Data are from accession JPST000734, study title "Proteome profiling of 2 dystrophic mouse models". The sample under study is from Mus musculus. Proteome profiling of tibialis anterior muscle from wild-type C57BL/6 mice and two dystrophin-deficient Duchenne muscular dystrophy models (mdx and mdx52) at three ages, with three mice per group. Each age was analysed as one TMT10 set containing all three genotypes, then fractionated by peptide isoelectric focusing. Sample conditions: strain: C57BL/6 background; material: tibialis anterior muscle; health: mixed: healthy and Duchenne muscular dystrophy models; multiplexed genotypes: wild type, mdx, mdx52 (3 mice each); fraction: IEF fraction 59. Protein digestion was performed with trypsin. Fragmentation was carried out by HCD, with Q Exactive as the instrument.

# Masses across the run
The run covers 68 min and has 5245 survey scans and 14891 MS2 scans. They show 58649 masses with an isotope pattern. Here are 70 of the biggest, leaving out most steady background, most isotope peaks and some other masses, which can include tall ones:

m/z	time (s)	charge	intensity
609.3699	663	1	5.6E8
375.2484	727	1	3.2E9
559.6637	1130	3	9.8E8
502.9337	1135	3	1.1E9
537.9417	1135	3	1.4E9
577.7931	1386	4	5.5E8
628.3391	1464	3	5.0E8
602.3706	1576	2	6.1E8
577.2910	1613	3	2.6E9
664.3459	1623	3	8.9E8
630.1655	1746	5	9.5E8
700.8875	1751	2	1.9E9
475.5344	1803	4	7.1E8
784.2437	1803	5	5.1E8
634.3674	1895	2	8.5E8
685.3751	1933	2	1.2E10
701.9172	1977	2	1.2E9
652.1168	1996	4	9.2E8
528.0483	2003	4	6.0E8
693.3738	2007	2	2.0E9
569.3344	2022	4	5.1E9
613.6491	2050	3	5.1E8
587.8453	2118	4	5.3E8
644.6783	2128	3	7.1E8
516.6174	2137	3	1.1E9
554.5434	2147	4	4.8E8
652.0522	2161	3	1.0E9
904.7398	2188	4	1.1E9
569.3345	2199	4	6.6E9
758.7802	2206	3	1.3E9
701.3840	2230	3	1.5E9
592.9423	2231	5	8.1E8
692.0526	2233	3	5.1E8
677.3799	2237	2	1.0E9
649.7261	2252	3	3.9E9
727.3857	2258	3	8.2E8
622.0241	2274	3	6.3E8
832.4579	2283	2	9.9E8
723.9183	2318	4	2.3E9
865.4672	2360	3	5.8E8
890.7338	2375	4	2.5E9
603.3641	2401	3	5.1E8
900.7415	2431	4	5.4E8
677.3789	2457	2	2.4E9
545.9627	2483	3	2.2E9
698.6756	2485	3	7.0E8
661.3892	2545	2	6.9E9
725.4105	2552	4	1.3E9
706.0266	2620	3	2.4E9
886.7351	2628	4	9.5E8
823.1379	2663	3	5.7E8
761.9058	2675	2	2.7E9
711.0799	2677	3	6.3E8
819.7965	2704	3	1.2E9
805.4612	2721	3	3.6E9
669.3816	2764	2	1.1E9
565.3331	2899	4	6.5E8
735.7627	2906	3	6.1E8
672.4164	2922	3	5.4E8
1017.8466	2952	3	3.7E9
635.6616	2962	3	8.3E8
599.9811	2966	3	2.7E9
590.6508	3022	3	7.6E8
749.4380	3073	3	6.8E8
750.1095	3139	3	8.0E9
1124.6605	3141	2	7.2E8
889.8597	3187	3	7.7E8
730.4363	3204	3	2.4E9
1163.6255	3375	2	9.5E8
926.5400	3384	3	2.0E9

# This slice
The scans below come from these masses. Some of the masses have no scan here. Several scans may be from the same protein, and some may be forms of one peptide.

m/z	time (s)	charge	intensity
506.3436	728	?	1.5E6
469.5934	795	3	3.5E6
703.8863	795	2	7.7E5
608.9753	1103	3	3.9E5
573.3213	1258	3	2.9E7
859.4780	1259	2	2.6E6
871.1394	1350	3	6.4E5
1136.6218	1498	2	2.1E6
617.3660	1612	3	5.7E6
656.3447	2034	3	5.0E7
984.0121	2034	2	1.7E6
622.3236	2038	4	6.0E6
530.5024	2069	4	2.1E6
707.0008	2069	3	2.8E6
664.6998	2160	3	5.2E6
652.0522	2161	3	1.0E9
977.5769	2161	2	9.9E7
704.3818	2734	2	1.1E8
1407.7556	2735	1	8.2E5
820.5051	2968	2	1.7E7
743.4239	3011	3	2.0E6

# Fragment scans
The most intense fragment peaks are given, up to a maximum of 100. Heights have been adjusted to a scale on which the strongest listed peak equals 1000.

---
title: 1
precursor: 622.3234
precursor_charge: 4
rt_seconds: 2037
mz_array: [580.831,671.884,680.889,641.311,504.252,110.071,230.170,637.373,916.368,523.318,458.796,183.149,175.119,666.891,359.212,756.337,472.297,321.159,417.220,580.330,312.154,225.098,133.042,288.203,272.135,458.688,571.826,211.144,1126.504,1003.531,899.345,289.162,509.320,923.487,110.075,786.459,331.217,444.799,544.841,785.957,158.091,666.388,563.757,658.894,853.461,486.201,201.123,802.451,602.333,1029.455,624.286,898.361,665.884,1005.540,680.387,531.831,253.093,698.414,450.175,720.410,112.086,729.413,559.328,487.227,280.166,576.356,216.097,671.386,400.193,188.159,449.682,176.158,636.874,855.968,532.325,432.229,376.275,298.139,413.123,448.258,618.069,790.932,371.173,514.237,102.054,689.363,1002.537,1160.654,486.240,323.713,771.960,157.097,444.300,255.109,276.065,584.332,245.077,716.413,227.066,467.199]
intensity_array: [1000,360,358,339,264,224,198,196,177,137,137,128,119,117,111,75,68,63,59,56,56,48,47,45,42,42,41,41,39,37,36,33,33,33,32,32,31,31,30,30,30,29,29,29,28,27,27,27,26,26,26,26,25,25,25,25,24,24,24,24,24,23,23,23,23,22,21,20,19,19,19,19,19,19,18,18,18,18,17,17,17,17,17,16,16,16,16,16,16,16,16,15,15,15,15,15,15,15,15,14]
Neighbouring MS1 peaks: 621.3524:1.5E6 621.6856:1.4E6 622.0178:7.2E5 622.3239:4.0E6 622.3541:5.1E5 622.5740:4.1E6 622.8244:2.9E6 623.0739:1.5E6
Matched peaks: 102.05: Imm-E | 110.07: Imm-H | 112.09: Imm-R-NH3 | 133.04: Imm-C(cam) | 158.09: y1-NH3 | 175.12: y1 | 183.15: int(PI-CO) | 201.12: int(LS) | 211.14: int(PI) | 216.10: int(SQ) | 225.10: int(HS) | 227.07: int(ED-H2O) | 230.17: cleaved tag | 245.08: int(ED) | 253.09: int(DH) | 272.14: y2-NH3 | 276.07: int(C[Carbamidomethyl]D) | 289.16: y2 | 312.15: y5-H2O++ | 321.16: y5++ | 331.22: a1 | 359.21: b1 | 371.17: int(PIC[Carbamidomethyl]) | 400.19: y3-NH3 | 413.12: int(C[Carbamidomethyl]DH) | 417.22: y3 | 444.30: a2 | 449.68: y7-H2O++ | 450.18: y7-NH3++ | 458.69: y7++ | 458.80: b4++ | 467.20: int(HSQN) | 472.30: b2 | 486.20: int(PIC[Carbamidomethyl]D) | 486.24: y4-H2O | 487.23: y4-NH3 | 504.25: y4 | 523.32: b5++ | 559.33: b3 | 563.76: y9++ | 571.83: b6-H2O++ | 580.83: b6++ | 602.33: int(K[TMT6plex]ED) | 618.07: prec-NH3++++ | 624.29: y5-NH3 | 637.37: b7++ | 641.31: y5 | 671.88: b8-H2O++ | 680.89: b8++ | 689.36: int(SK[TMT6plex]ED) | 720.41: b9-H2O++ | 729.41: b9++ | 756.34: y6 | 785.96: b10++ | 786.46: b10++ M+1 | 898.36: y7-H2O | 899.35: y7-NH3 | 916.37: y7 | 923.49: b12++ | 1029.46: y8 | 1126.50: y9 | 1160.65: b6
Candidate sequences: {"[TMT6plex]-ELSK[TMT6plex]EDLSPIC[Carbamidomethyl]DHSQNR": 0.99}
Protein: Tyrosine-protein phosphatase non-receptor type 2 (Ptpn2, Q06180)

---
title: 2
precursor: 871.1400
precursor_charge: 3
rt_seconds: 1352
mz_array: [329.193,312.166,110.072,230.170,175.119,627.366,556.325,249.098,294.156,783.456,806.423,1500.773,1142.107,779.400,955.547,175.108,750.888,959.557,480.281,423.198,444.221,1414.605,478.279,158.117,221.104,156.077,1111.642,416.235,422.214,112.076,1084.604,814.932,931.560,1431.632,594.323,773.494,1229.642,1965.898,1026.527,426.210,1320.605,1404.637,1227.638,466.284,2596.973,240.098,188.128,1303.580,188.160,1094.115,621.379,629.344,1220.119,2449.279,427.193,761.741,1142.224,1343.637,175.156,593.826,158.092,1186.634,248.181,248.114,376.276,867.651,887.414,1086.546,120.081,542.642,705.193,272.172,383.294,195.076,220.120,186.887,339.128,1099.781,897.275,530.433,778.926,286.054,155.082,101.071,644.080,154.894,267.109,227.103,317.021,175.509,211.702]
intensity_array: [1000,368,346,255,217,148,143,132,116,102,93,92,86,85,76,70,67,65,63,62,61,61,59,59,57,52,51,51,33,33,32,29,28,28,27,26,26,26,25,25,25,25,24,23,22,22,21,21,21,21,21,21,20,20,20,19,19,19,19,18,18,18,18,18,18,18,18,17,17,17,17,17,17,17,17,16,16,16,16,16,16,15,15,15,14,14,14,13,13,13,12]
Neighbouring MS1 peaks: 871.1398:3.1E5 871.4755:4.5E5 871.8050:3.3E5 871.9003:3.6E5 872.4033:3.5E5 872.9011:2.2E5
Matched peaks: 155.08: int(PG) | 158.09: y1-NH3 | 175.12: y1 | 230.17: cleaved tag | 272.17: y2 | 312.17: y3-NH3 | 329.19: y3 | 416.24: b2 | 426.21: y4-H2O | 427.19: y4-NH3 | 444.22: y4 | 478.28: y7++ | 480.28: b5++ | 556.33: y9++ | 593.83: b8++ | 627.37: int(PGK[TMT6plex]D) | 629.34: b9++ | 750.89: b12++ | 773.49: b3 | 779.40: b13++ | 931.56: a5 | 955.55: y7 | 959.56: b5 | 1084.60: b17++ | 1111.64: y9 | 1142.11: b18++ | 1500.77: b12
Candidate sequences: {"[TMT6plex]-GEK[TMT6plex]GEP[Oxidation]GGAGADGVPGK[TMT6plex]DGPR": 0.70}
Protein: Collagen alpha-1(III) chain (Col3a1, P08121), if the peptide is right

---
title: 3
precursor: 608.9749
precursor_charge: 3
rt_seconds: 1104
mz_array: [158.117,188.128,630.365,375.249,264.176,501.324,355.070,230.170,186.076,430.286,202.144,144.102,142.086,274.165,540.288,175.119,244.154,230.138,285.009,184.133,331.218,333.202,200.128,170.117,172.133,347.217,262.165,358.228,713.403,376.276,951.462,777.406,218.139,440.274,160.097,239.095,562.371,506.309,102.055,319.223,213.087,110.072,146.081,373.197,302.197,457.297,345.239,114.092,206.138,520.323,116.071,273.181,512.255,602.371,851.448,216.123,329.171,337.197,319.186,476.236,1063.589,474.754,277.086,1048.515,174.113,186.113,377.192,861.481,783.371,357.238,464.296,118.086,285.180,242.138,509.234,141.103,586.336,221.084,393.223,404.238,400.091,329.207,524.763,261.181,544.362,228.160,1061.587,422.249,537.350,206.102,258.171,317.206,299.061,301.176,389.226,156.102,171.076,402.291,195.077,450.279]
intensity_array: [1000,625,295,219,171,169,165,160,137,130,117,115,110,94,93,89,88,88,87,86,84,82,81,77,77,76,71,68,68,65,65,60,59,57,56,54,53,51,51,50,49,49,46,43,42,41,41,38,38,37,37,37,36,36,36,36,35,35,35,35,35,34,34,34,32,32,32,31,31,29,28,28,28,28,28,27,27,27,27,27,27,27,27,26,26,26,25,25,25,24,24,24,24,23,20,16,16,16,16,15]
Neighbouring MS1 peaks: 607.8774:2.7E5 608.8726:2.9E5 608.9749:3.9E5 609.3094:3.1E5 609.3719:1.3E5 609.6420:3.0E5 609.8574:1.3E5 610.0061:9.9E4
Matched peaks: 102.06: Imm-E | 110.07: Imm-H | 175.12: y1 | 230.17: cleaved tag | 331.22: b1 | 402.29: a2 | 430.29: b2 | 476.24: y7++ | 501.32: b3 | 524.76: y8++ | 540.29: y3 | 602.37: a4 | 630.37: b4 | 713.40: b5-CH4SO | 777.41: b5 | 783.37: y5 | 951.46: y7 | 1048.52: y8
Candidate sequences: {"[TMT6plex]-TVAEM[Oxidation]PPAQDHK[Succinyl]R": 0.85}
Protein: Trifunctional purine biosynthetic protein adenosine-3 (Gart, Q64737)

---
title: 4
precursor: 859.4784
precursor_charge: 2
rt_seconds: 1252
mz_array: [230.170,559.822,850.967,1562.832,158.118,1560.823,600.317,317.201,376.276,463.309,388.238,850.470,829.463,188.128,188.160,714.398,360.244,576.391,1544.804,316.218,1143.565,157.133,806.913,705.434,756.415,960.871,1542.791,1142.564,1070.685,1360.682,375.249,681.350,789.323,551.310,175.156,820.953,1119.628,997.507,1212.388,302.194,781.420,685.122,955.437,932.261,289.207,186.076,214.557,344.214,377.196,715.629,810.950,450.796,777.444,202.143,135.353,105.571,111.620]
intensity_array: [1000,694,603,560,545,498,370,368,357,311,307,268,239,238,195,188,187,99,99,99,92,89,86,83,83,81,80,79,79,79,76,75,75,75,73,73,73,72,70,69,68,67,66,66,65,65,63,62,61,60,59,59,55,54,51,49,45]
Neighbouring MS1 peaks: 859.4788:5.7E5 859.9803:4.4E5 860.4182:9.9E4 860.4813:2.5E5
Matched peaks: 230.17: cleaved tag | 289.21: a1 | 317.20: b1 | 360.24: a2 | 376.28: y1 | 388.24: b2 | 463.31: y2 | 551.31: y7-NH3++ | 559.82: y7++ | 576.39: y3 | 600.32: b4 | 705.43: y4 | 756.42: b5 | 850.47: prec-H2O++ | 850.97: prec-NH3++ | 1142.56: b8 | 1143.57: b8 M+1
Candidate sequences: {"[TMT6plex]-SAPDRQEEISK[TMT6plex]": 0.99}
Protein: Protein argonaute-2 (Ago2, Q8CJG0)

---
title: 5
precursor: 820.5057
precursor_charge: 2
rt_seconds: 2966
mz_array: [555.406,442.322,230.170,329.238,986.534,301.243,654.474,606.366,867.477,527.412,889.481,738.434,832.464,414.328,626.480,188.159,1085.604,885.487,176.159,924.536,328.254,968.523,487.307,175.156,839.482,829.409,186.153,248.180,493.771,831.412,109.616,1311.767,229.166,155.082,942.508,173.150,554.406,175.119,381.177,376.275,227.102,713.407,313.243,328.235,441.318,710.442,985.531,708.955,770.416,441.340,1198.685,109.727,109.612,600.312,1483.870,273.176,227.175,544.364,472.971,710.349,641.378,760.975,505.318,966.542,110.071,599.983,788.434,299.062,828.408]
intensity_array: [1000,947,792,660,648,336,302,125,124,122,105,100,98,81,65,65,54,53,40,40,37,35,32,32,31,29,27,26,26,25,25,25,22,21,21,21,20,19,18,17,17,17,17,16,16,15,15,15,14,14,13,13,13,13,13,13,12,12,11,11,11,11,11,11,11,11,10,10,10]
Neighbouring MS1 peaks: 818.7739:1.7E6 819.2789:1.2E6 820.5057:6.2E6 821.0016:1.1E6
Matched peaks: 155.08: int(PG) | 227.10: int(PE) | 227.18: int(LL) | 230.17: cleaved tag | 301.24: a1 | 329.24: b1 | 381.18: int(PGPE) | 414.33: a2 | 442.32: b2 | 487.31: int(EK[TMT6plex]) | 493.77: y7++ | 527.41: a3 | 555.41: b3 | 606.37: y3 | 626.48: a4 | 641.38: int(GPEK[TMT6plex]) | 654.47: b4 | 713.41: int(PEK[TMT6plex]E) | 738.43: int(PGPEK[TMT6plex]) | 760.98: b10++ | 832.46: y5 | 867.48: int(PGPEK[TMT6plex]E) | 889.48: y6 | 968.52: y7-H2O | 986.53: y7 | 1085.60: y8 | 1198.69: y9 | 1311.77: y10
Candidate sequences: {"[TMT6plex]-VLLVPGPEK[TMT6plex]ET": 0.99}
Protein: Synaptic vesicle membrane protein VAT-1 homolog (Vat1, Q62465)

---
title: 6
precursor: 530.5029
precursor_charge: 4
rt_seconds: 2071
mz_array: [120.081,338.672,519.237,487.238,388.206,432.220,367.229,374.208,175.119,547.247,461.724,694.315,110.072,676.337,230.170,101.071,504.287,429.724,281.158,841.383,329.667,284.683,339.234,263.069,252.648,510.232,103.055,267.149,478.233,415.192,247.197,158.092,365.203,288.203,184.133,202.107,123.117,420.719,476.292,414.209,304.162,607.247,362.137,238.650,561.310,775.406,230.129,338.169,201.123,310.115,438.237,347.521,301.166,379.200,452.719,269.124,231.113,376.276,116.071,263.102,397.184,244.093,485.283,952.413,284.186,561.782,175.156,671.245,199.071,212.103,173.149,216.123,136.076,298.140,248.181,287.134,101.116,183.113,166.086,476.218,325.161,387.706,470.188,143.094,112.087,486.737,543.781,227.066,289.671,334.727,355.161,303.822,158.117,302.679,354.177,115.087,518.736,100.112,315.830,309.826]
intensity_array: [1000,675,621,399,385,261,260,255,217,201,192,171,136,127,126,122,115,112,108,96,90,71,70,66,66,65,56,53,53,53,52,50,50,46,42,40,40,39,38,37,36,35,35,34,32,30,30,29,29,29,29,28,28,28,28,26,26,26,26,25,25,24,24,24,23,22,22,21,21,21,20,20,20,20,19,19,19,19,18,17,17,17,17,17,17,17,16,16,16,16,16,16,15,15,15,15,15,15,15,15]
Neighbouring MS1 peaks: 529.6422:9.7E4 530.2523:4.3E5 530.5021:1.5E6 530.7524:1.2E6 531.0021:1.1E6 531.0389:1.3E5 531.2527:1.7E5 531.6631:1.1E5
Matched peaks: 101.07: Imm-Q | 110.07: Imm-H | 112.09: Imm-R-NH3 | 120.08: Imm-F | 158.09: y1-NH3 | 175.12: y1 | 230.17: cleaved tag | 244.09: int(DQ) | 252.65: b2++ | 263.07: int(M[Oxidation]D) | 263.10: int(FD) | 281.16: b3++ | 287.13: y2-NH3 | 304.16: y2 | 310.12: int(HGD) | 329.67: b4-H2O++ | 338.67: b4++ | 339.23: a1 | 362.14: int(DVM[Oxidation]) | 367.23: b1 | 379.20: b5-H2O++ | 388.21: b5++ | 414.21: y3-H2O | 415.19: y3-NH3 | 432.22: y3 | 452.72: b6-H2O++ | 461.72: b6++ | 476.22: y7-H2O++ | 476.29: a2 | 504.29: b2 | 510.23: b7-H2O++ | 519.24: b7++ | 547.25: y4 | 561.31: b3 | 676.34: b4 | 694.32: y5 | 775.41: b5 | 841.38: y6 | 952.41: y7-NH3
Candidate sequences: {"[TMT6plex]-HHGDVM[Oxidation]DLQFFDQER": 0.99}
Protein: Nucleoporin Nup43 (Nup43, P59235)

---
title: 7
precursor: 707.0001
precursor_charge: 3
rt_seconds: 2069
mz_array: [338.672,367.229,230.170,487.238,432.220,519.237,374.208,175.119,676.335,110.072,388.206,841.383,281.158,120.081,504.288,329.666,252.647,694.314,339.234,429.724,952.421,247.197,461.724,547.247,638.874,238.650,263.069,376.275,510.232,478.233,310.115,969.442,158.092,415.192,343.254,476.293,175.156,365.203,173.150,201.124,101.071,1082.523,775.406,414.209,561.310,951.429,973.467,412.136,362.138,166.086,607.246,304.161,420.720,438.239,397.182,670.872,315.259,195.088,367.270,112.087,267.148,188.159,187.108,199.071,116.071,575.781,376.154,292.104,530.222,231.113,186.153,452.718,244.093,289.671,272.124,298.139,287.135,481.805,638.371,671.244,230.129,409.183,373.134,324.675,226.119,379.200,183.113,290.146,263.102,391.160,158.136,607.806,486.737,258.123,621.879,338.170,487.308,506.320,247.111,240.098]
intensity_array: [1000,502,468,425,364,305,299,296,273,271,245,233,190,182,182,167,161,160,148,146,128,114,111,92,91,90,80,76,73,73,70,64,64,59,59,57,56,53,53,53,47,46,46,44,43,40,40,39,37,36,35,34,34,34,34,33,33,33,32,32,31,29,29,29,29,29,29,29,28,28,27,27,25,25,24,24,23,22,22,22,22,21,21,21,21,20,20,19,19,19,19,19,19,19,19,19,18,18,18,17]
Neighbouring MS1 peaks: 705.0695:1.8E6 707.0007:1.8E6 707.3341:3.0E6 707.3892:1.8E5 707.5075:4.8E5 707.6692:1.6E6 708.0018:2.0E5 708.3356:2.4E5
The same neutral mass as scan 6, at another charge and at about the same time. Recurring here: that scan's b6++, b7++, y1, y2, y3, y4, y5 and y6.
Matched peaks: 101.07: Imm-Q | 110.07: Imm-H | 112.09: Imm-R-NH3 | 120.08: Imm-F | 158.09: y1-NH3 | 175.12: y1 | 195.09: int(HG) | 230.17: cleaved tag | 244.09: int(DQ) | 247.11: int(VM[Oxidation]) | 252.65: b2++ | 263.07: int(M[Oxidation]D) | 263.10: int(FD) | 272.12: int(GDV) | 281.16: b3++ | 287.14: y2-NH3 | 304.16: y2 | 310.12: int(HGD) | 329.67: b4-H2O++ | 338.67: b4++ | 339.23: a1 | 362.14: int(DVM[Oxidation]) | 367.23: b1 | 373.13: int(DQE) | 376.15: int(M[Oxidation]DL) | 379.20: b5-H2O++ | 388.21: b5++ | 391.16: int(FDQ) | 409.18: int(HGDV) | 414.21: y3-H2O | 415.19: y3-NH3 | 432.22: y3 | 452.72: b6-H2O++ | 461.72: b6++ | 476.29: a2 | 504.29: b2 | 510.23: b7-H2O++ | 519.24: b7++ | 530.22: y4-NH3 | 547.25: y4 | 561.31: b3 | 575.78: b8++ | 676.34: b4 | 694.31: y5 | 775.41: b5 | 841.38: y6 | 951.43: y7-H2O | 952.42: y7-NH3 | 969.44: y7 | 973.47: b7-CH4SO | 1082.52: y8
Candidate sequences: {"[TMT6plex]-HHGDVM[Oxidation]DLQFFDQER": 0.99}
Protein: Nucleoporin Nup43 (Nup43, P59235)

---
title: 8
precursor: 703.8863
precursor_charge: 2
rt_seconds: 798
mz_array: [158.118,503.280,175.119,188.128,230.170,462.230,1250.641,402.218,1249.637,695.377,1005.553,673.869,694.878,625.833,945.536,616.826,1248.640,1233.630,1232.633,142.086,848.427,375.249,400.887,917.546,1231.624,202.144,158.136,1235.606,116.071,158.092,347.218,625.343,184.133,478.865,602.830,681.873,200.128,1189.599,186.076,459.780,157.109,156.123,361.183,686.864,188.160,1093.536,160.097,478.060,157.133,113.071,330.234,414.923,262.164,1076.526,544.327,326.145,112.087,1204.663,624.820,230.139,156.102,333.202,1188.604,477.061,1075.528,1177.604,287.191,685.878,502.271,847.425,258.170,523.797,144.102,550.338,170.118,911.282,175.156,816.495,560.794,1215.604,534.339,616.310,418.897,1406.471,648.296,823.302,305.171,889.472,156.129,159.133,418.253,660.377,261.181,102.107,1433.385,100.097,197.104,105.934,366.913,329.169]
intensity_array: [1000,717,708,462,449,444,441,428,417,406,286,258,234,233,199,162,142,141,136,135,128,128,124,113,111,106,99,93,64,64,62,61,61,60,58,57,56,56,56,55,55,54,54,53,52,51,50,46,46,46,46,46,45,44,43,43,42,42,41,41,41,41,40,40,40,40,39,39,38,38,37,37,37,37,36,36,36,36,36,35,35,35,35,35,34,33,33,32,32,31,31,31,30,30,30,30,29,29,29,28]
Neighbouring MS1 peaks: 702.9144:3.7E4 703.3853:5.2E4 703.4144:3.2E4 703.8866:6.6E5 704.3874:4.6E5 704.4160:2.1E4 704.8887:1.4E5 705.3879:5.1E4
Matched peaks: 112.09: Imm-R-NH3 | 157.11: y1-H2O | 158.09: y1-NH3 | 175.12: y1 | 230.17: cleaved tag | 287.19: b1 | 361.18: y3 | 402.22: b2 | 462.23: y4 | 503.28: y7++ | 523.80: b6++ | 544.33: int(K[TMT6plex]GE) | 560.79: y8++ | 616.83: b8++ | 648.30: y6 | 694.88: prec-H2O++ | 695.38: prec-NH3++ | 816.50: b4 | 917.55: a5 | 945.54: b5 | 1005.55: y7
Candidate sequences: {"[TMT6plex]-GDK[TMT6plex]GETGER": 0.99}
Protein: Collagen alpha-1(III) chain (Col3a1, P08121)

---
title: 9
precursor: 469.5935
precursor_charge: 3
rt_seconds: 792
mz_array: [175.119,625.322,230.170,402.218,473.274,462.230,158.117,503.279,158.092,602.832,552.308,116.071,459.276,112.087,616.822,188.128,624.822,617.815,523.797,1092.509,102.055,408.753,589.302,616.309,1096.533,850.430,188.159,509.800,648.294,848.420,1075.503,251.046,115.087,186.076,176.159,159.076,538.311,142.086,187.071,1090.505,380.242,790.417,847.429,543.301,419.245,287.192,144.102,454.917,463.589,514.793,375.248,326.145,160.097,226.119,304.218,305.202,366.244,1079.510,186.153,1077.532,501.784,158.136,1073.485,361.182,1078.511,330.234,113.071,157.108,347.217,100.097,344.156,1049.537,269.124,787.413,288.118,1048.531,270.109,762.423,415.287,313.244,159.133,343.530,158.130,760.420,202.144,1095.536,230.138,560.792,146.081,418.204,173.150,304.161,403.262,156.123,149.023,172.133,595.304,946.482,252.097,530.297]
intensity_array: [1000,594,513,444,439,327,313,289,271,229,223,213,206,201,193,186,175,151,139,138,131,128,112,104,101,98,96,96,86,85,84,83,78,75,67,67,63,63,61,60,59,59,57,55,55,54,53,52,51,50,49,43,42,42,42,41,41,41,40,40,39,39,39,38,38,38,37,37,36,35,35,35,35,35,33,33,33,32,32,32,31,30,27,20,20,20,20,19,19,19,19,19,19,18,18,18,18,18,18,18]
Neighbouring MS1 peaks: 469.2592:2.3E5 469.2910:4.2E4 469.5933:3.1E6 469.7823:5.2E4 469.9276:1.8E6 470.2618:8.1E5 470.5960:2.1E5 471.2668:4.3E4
The same neutral mass as scan 8, in a different charge state and at about the same time. The peaks in common include scan 8's b2, b6++, y1, y3, y4, y6, y7++ and y8++.
Matched peaks: 102.06: Imm-E | 112.09: Imm-R-NH3 | 157.11: y1-H2O | 158.09: y1-NH3 | 175.12: y1 | 230.17: cleaved tag | 270.11: int(GET-H2O) | 287.19: b1 | 288.12: int(GET) | 304.16: y2 | 344.16: y3-NH3 | 361.18: y3 | 380.24: b3++ | 402.22: b2 | 408.75: b4++ | 462.23: y4 | 463.59: prec-H2O+++ | 473.27: b5++ | 503.28: y7++ | 514.79: b6-H2O++ | 523.80: b6++ | 543.30: b7-H2O++ | 552.31: b7++ | 560.79: y8++ | 648.29: y6
Candidate sequences: {"[TMT6plex]-GDK[TMT6plex]GETGER": 0.99}
Protein: Collagen alpha-1(III) chain (Col3a1, P08121)

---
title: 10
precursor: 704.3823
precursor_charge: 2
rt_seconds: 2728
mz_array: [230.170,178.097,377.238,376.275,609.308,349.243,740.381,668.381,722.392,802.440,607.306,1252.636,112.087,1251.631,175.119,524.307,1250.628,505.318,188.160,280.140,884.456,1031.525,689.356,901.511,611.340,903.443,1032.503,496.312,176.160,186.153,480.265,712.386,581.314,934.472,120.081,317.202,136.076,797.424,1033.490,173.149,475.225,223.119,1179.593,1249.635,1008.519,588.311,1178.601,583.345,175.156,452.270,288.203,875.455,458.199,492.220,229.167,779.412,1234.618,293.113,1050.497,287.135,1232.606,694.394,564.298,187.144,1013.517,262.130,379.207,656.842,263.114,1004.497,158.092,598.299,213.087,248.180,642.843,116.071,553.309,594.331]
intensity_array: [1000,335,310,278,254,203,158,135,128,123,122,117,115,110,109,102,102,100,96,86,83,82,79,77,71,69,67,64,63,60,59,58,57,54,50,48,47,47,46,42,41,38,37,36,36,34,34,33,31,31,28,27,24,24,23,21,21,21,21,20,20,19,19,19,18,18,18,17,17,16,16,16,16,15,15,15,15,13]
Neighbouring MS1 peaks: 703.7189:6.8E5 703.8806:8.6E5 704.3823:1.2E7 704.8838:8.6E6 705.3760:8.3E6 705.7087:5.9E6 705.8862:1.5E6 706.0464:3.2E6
Matched peaks: 120.08: Imm-F | 136.08: Imm-Y | 230.17: cleaved tag | 349.24: a1 | 376.28: y1 | 377.24: b1 | 496.31: a2 | 505.32: y2 | 524.31: b2 | 583.35: a3 | 611.34: b3 | 668.38: y3 | 712.39: a4 | 740.38: b4 | 779.41: y4-H2O | 797.42: y4 | 875.46: a5 | 884.46: y5 | 903.44: b5 | 1013.52: y6-H2O | 1031.53: y6
Candidate sequences: {"[TMT6plex]-FFSEYEK[TMT6plex]": 0.99}
Protein: Calcium-binding protein 39 (Cab39, Q06138)

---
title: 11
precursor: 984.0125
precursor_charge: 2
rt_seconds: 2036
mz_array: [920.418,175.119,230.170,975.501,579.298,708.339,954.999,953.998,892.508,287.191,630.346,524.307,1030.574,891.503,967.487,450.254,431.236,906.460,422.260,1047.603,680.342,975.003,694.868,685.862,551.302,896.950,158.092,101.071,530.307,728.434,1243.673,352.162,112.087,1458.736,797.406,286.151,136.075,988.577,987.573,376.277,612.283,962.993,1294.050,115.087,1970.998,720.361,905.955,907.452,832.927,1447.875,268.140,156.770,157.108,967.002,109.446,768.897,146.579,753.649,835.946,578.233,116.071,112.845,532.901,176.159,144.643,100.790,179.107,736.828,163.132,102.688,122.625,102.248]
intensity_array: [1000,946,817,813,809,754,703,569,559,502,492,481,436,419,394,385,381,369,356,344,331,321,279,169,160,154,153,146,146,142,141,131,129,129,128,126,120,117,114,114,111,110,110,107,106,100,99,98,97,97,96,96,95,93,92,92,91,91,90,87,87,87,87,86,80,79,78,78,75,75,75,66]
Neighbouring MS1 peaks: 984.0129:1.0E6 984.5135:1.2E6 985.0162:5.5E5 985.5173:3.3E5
Matched peaks: 101.07: Imm-Q | 112.09: Imm-R-NH3 | 136.08: Imm-Y | 157.11: y1-H2O | 158.09: y1-NH3 | 175.12: y1 | 230.17: cleaved tag | 286.15: y2-NH3 | 287.19: b1 | 422.26: a2 | 431.24: y4 | 450.25: b2 | 524.31: y9++ | 530.31: y5 | 551.30: a3 | 579.30: b3 | 630.35: y11++ | 680.34: a4 | 685.86: y12-H2O++ | 694.87: y12++ | 708.34: b4 | 728.43: y7 | 768.90: b11++ | 797.41: b12++ | 832.93: b13++ | 891.50: y8 | 896.95: b14++ | 920.42: b6 | 975.00: prec-H2O++ | 975.50: prec-NH3++ | 1030.57: y9-NH3 | 1047.60: y9
Candidate sequences: {"[TMT6plex]-GYEEPDRYVVVGAQR": 0.99}
Protein: Transferrin receptor protein 1 (Tfrc, Q62351)

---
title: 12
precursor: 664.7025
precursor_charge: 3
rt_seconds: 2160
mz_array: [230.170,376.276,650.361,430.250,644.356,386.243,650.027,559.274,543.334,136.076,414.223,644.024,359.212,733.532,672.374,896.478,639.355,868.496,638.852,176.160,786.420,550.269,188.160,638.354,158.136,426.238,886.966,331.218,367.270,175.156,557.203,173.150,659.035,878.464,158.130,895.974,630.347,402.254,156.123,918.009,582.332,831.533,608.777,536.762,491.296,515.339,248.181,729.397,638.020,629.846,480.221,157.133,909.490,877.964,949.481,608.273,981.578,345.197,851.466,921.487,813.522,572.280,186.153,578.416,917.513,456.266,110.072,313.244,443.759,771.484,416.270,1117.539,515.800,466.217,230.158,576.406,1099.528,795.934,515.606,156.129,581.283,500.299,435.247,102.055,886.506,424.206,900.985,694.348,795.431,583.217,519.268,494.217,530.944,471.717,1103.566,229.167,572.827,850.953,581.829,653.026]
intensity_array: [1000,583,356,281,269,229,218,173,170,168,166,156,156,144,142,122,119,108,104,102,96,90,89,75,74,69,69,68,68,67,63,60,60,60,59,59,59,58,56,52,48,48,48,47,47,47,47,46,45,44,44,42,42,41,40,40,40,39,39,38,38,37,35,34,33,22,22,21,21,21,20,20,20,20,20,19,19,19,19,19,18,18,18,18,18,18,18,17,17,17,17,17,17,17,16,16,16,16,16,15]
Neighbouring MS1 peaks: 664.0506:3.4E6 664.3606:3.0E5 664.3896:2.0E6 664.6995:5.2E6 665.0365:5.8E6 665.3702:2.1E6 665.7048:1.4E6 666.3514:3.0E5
Matched peaks: 102.06: Imm-E | 136.08: Imm-Y | 230.17: cleaved tag | 331.22: a1 | 359.21: b1 | 367.27: y2++ | 376.28: y1 | 402.25: a2 | 430.25: b2 | 435.25: y3-NH3++ | 443.76: y3++ | 491.30: y4-H2O++ | 500.30: y4++ | 515.34: a3 | 543.33: b3 | 572.83: y5-H2O++ | 581.83: y5++ | 672.37: b4 | 729.40: b5 | 733.53: y2 | 868.50: y3-H2O | 886.51: y3 | 981.58: y4-H2O
Candidate sequences: {"[TMT6plex]-EAIEGTYIDK[TMT6plex]K[TMT6plex] + a calcium ion in place of two protons (+37.947 Da) (site open)": 0.90}
Protein: Small ribosomal subunit protein uS17 (Rps11, P62281)

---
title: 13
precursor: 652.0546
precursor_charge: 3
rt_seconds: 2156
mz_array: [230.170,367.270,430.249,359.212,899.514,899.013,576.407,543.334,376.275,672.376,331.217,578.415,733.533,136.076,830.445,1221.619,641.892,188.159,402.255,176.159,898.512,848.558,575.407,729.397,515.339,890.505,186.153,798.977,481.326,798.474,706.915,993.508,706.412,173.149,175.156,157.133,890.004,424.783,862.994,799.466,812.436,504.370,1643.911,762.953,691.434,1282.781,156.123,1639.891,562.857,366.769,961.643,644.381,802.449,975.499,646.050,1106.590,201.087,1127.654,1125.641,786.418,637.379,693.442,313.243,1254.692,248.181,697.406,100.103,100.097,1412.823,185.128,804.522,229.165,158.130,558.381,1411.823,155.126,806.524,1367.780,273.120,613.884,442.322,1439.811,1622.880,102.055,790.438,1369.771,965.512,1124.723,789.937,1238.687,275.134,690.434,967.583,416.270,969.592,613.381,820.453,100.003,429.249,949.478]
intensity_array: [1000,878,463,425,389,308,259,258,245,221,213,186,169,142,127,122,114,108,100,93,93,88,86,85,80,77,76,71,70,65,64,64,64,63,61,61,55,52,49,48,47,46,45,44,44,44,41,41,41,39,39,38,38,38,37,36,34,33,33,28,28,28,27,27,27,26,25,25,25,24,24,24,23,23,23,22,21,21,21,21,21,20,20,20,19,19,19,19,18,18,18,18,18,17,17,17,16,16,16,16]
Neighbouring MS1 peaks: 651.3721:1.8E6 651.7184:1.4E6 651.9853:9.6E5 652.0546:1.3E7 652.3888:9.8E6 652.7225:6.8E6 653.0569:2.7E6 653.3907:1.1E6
Compared with scan 12, the neutral mass is about 37.94 Da lighter. Shared peaks include that scan's b1, b2, b3, b4, b5, y1, y2 and y2++. Shifted by that mass, divided by the ion's charge: that scan's y3 to 848.56, y3++ to 424.78, y4++ to 481.33, y5++ to 562.86.
Matched peaks: 102.06: Imm-E | 136.08: Imm-Y | 157.13: int(AI-CO) | 185.13: int(AI) | 230.17: cleaved tag | 331.22: a1 | 359.21: b1 | 367.27: y2++ | 376.28: y1 | 402.26: a2 | 416.27: y3-NH3++ | 424.78: y3++ | 430.25: b2 | 481.33: y4++ | 515.34: a3 | 543.33: b3 | 562.86: y5++ | 613.38: y6++ | 613.88: y6++ M+1 | 641.89: y7++ | 644.38: a4 | 646.05: prec-H2O+++ | 672.38: b4 | 697.41: y8-H2O++ | 706.41: y8++ | 706.92: y8++ M+1 | 729.40: b5 | 733.53: y2 | 762.95: y9++ | 789.94: b10++ | 790.44: b10++ M+1 | 798.47: y10++ | 798.98: y10++ M+1 | 802.45: a6 | 812.44: b6-H2O | 830.45: b6 | 848.56: y3 | 961.64: y4 | 965.51: a7 | 975.50: b7-H2O | 993.51: b7 | 1106.59: b8 | 1221.62: b9 | 1282.78: y7 | 1411.82: y8 | 1412.82: y8 M+1
Candidate sequences: {"[TMT6plex]-EAIEGTYIDK[TMT6plex]K[TMT6plex]": 0.99}
Protein: Small ribosomal subunit protein uS17 (Rps11, P62281)

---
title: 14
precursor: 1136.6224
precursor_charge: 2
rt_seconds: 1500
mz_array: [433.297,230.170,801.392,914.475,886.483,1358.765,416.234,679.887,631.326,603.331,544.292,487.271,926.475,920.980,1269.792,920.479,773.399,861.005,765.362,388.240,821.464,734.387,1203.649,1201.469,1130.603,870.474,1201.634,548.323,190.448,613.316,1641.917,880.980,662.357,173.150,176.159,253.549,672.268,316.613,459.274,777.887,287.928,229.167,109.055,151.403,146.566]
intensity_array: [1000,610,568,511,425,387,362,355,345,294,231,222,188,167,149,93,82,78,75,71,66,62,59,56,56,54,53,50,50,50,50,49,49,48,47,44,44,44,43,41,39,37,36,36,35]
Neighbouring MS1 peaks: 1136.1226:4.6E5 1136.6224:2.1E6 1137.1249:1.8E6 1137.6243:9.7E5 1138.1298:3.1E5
Matched peaks: 230.17: cleaved tag | 388.24: a2 | 416.23: b2 | 433.30: y2 | 459.27: a3 | 487.27: b3 | 544.29: b4 | 548.32: y3 | 603.33: a5 | 613.32: b5-H2O | 631.33: b5 | 679.89: y9++ | 734.39: y5 | 773.40: a7 | 801.39: b7 | 821.46: y12++ | 886.48: a8 | 914.48: b8 | 920.48: b15++ | 920.98: b15++ M+1 | 1358.77: y9 | 1641.92: y12
Candidate sequences: {"[TMT6plex]-GEAGSP[Oxidation]GIP[Oxidation]GPK[TMT6plex]GEDGK[TMT6plex]": 0.70}
Protein: Collagen alpha-1(III) chain (Col3a1, P08121), if the peptide is right

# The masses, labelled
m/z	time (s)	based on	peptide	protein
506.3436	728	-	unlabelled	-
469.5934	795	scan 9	[TMT6plex]-GDK[TMT6plex]GETGER	Col3a1
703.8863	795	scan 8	[TMT6plex]-GDK[TMT6plex]GETGER	Col3a1
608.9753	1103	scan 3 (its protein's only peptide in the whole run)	[TMT6plex]-TVAEM[Oxidation]PPAQDHK[Succinyl]R	Gart (rests on one peptide)
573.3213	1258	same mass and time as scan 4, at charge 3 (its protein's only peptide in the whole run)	[TMT6plex]-SAPDRQEEISK[TMT6plex]	Ago2 (rests on one peptide)
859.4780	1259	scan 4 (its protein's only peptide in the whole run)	[TMT6plex]-SAPDRQEEISK[TMT6plex]	Ago2 (rests on one peptide)
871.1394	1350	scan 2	[TMT6plex]-GEK[TMT6plex]GEP[Oxidation]GGAGADGVPGK[TMT6plex]DGPR (uncertain)	Col3a1, if the peptide is right
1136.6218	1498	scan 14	[TMT6plex]-GEAGSP[Oxidation]GIP[Oxidation]GPK[TMT6plex]GEDGK[TMT6plex] (uncertain)	Col3a1, if the peptide is right
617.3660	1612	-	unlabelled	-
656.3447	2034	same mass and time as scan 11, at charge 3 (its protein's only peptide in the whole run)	[TMT6plex]-GYEEPDRYVVVGAQR	Tfrc (rests on one peptide)
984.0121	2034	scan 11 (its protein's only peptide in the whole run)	[TMT6plex]-GYEEPDRYVVVGAQR	Tfrc (rests on one peptide)
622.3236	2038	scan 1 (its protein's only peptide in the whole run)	[TMT6plex]-ELSK[TMT6plex]EDLSPIC[Carbamidomethyl]DHSQNR	Ptpn2 (rests on one peptide)
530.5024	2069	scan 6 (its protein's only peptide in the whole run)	[TMT6plex]-HHGDVM[Oxidation]DLQFFDQER	Nup43 (rests on one peptide)
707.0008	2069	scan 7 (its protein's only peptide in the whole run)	[TMT6plex]-HHGDVM[Oxidation]DLQFFDQER	Nup43 (rests on one peptide)
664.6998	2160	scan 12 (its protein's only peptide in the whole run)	[TMT6plex]-EAIEGTYIDK[TMT6plex]K[TMT6plex] with a calcium ion in place of two protons (+37.947 Da) (unlocalised)	Rps11 (rests on one peptide)
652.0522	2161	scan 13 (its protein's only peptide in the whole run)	[TMT6plex]-EAIEGTYIDK[TMT6plex]K[TMT6plex]	Rps11 (rests on one peptide)
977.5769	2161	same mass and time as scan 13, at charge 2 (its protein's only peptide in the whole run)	[TMT6plex]-EAIEGTYIDK[TMT6plex]K[TMT6plex]	Rps11 (rests on one peptide)
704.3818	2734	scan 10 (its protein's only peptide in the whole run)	[TMT6plex]-FFSEYEK[TMT6plex]	Cab39 (rests on one peptide)
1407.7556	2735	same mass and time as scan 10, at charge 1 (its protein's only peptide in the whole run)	[TMT6plex]-FFSEYEK[TMT6plex]	Cab39 (rests on one peptide)
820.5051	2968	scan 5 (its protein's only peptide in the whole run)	[TMT6plex]-VLLVPGPEK[TMT6plex]ET	Vat1 (rests on one peptide)
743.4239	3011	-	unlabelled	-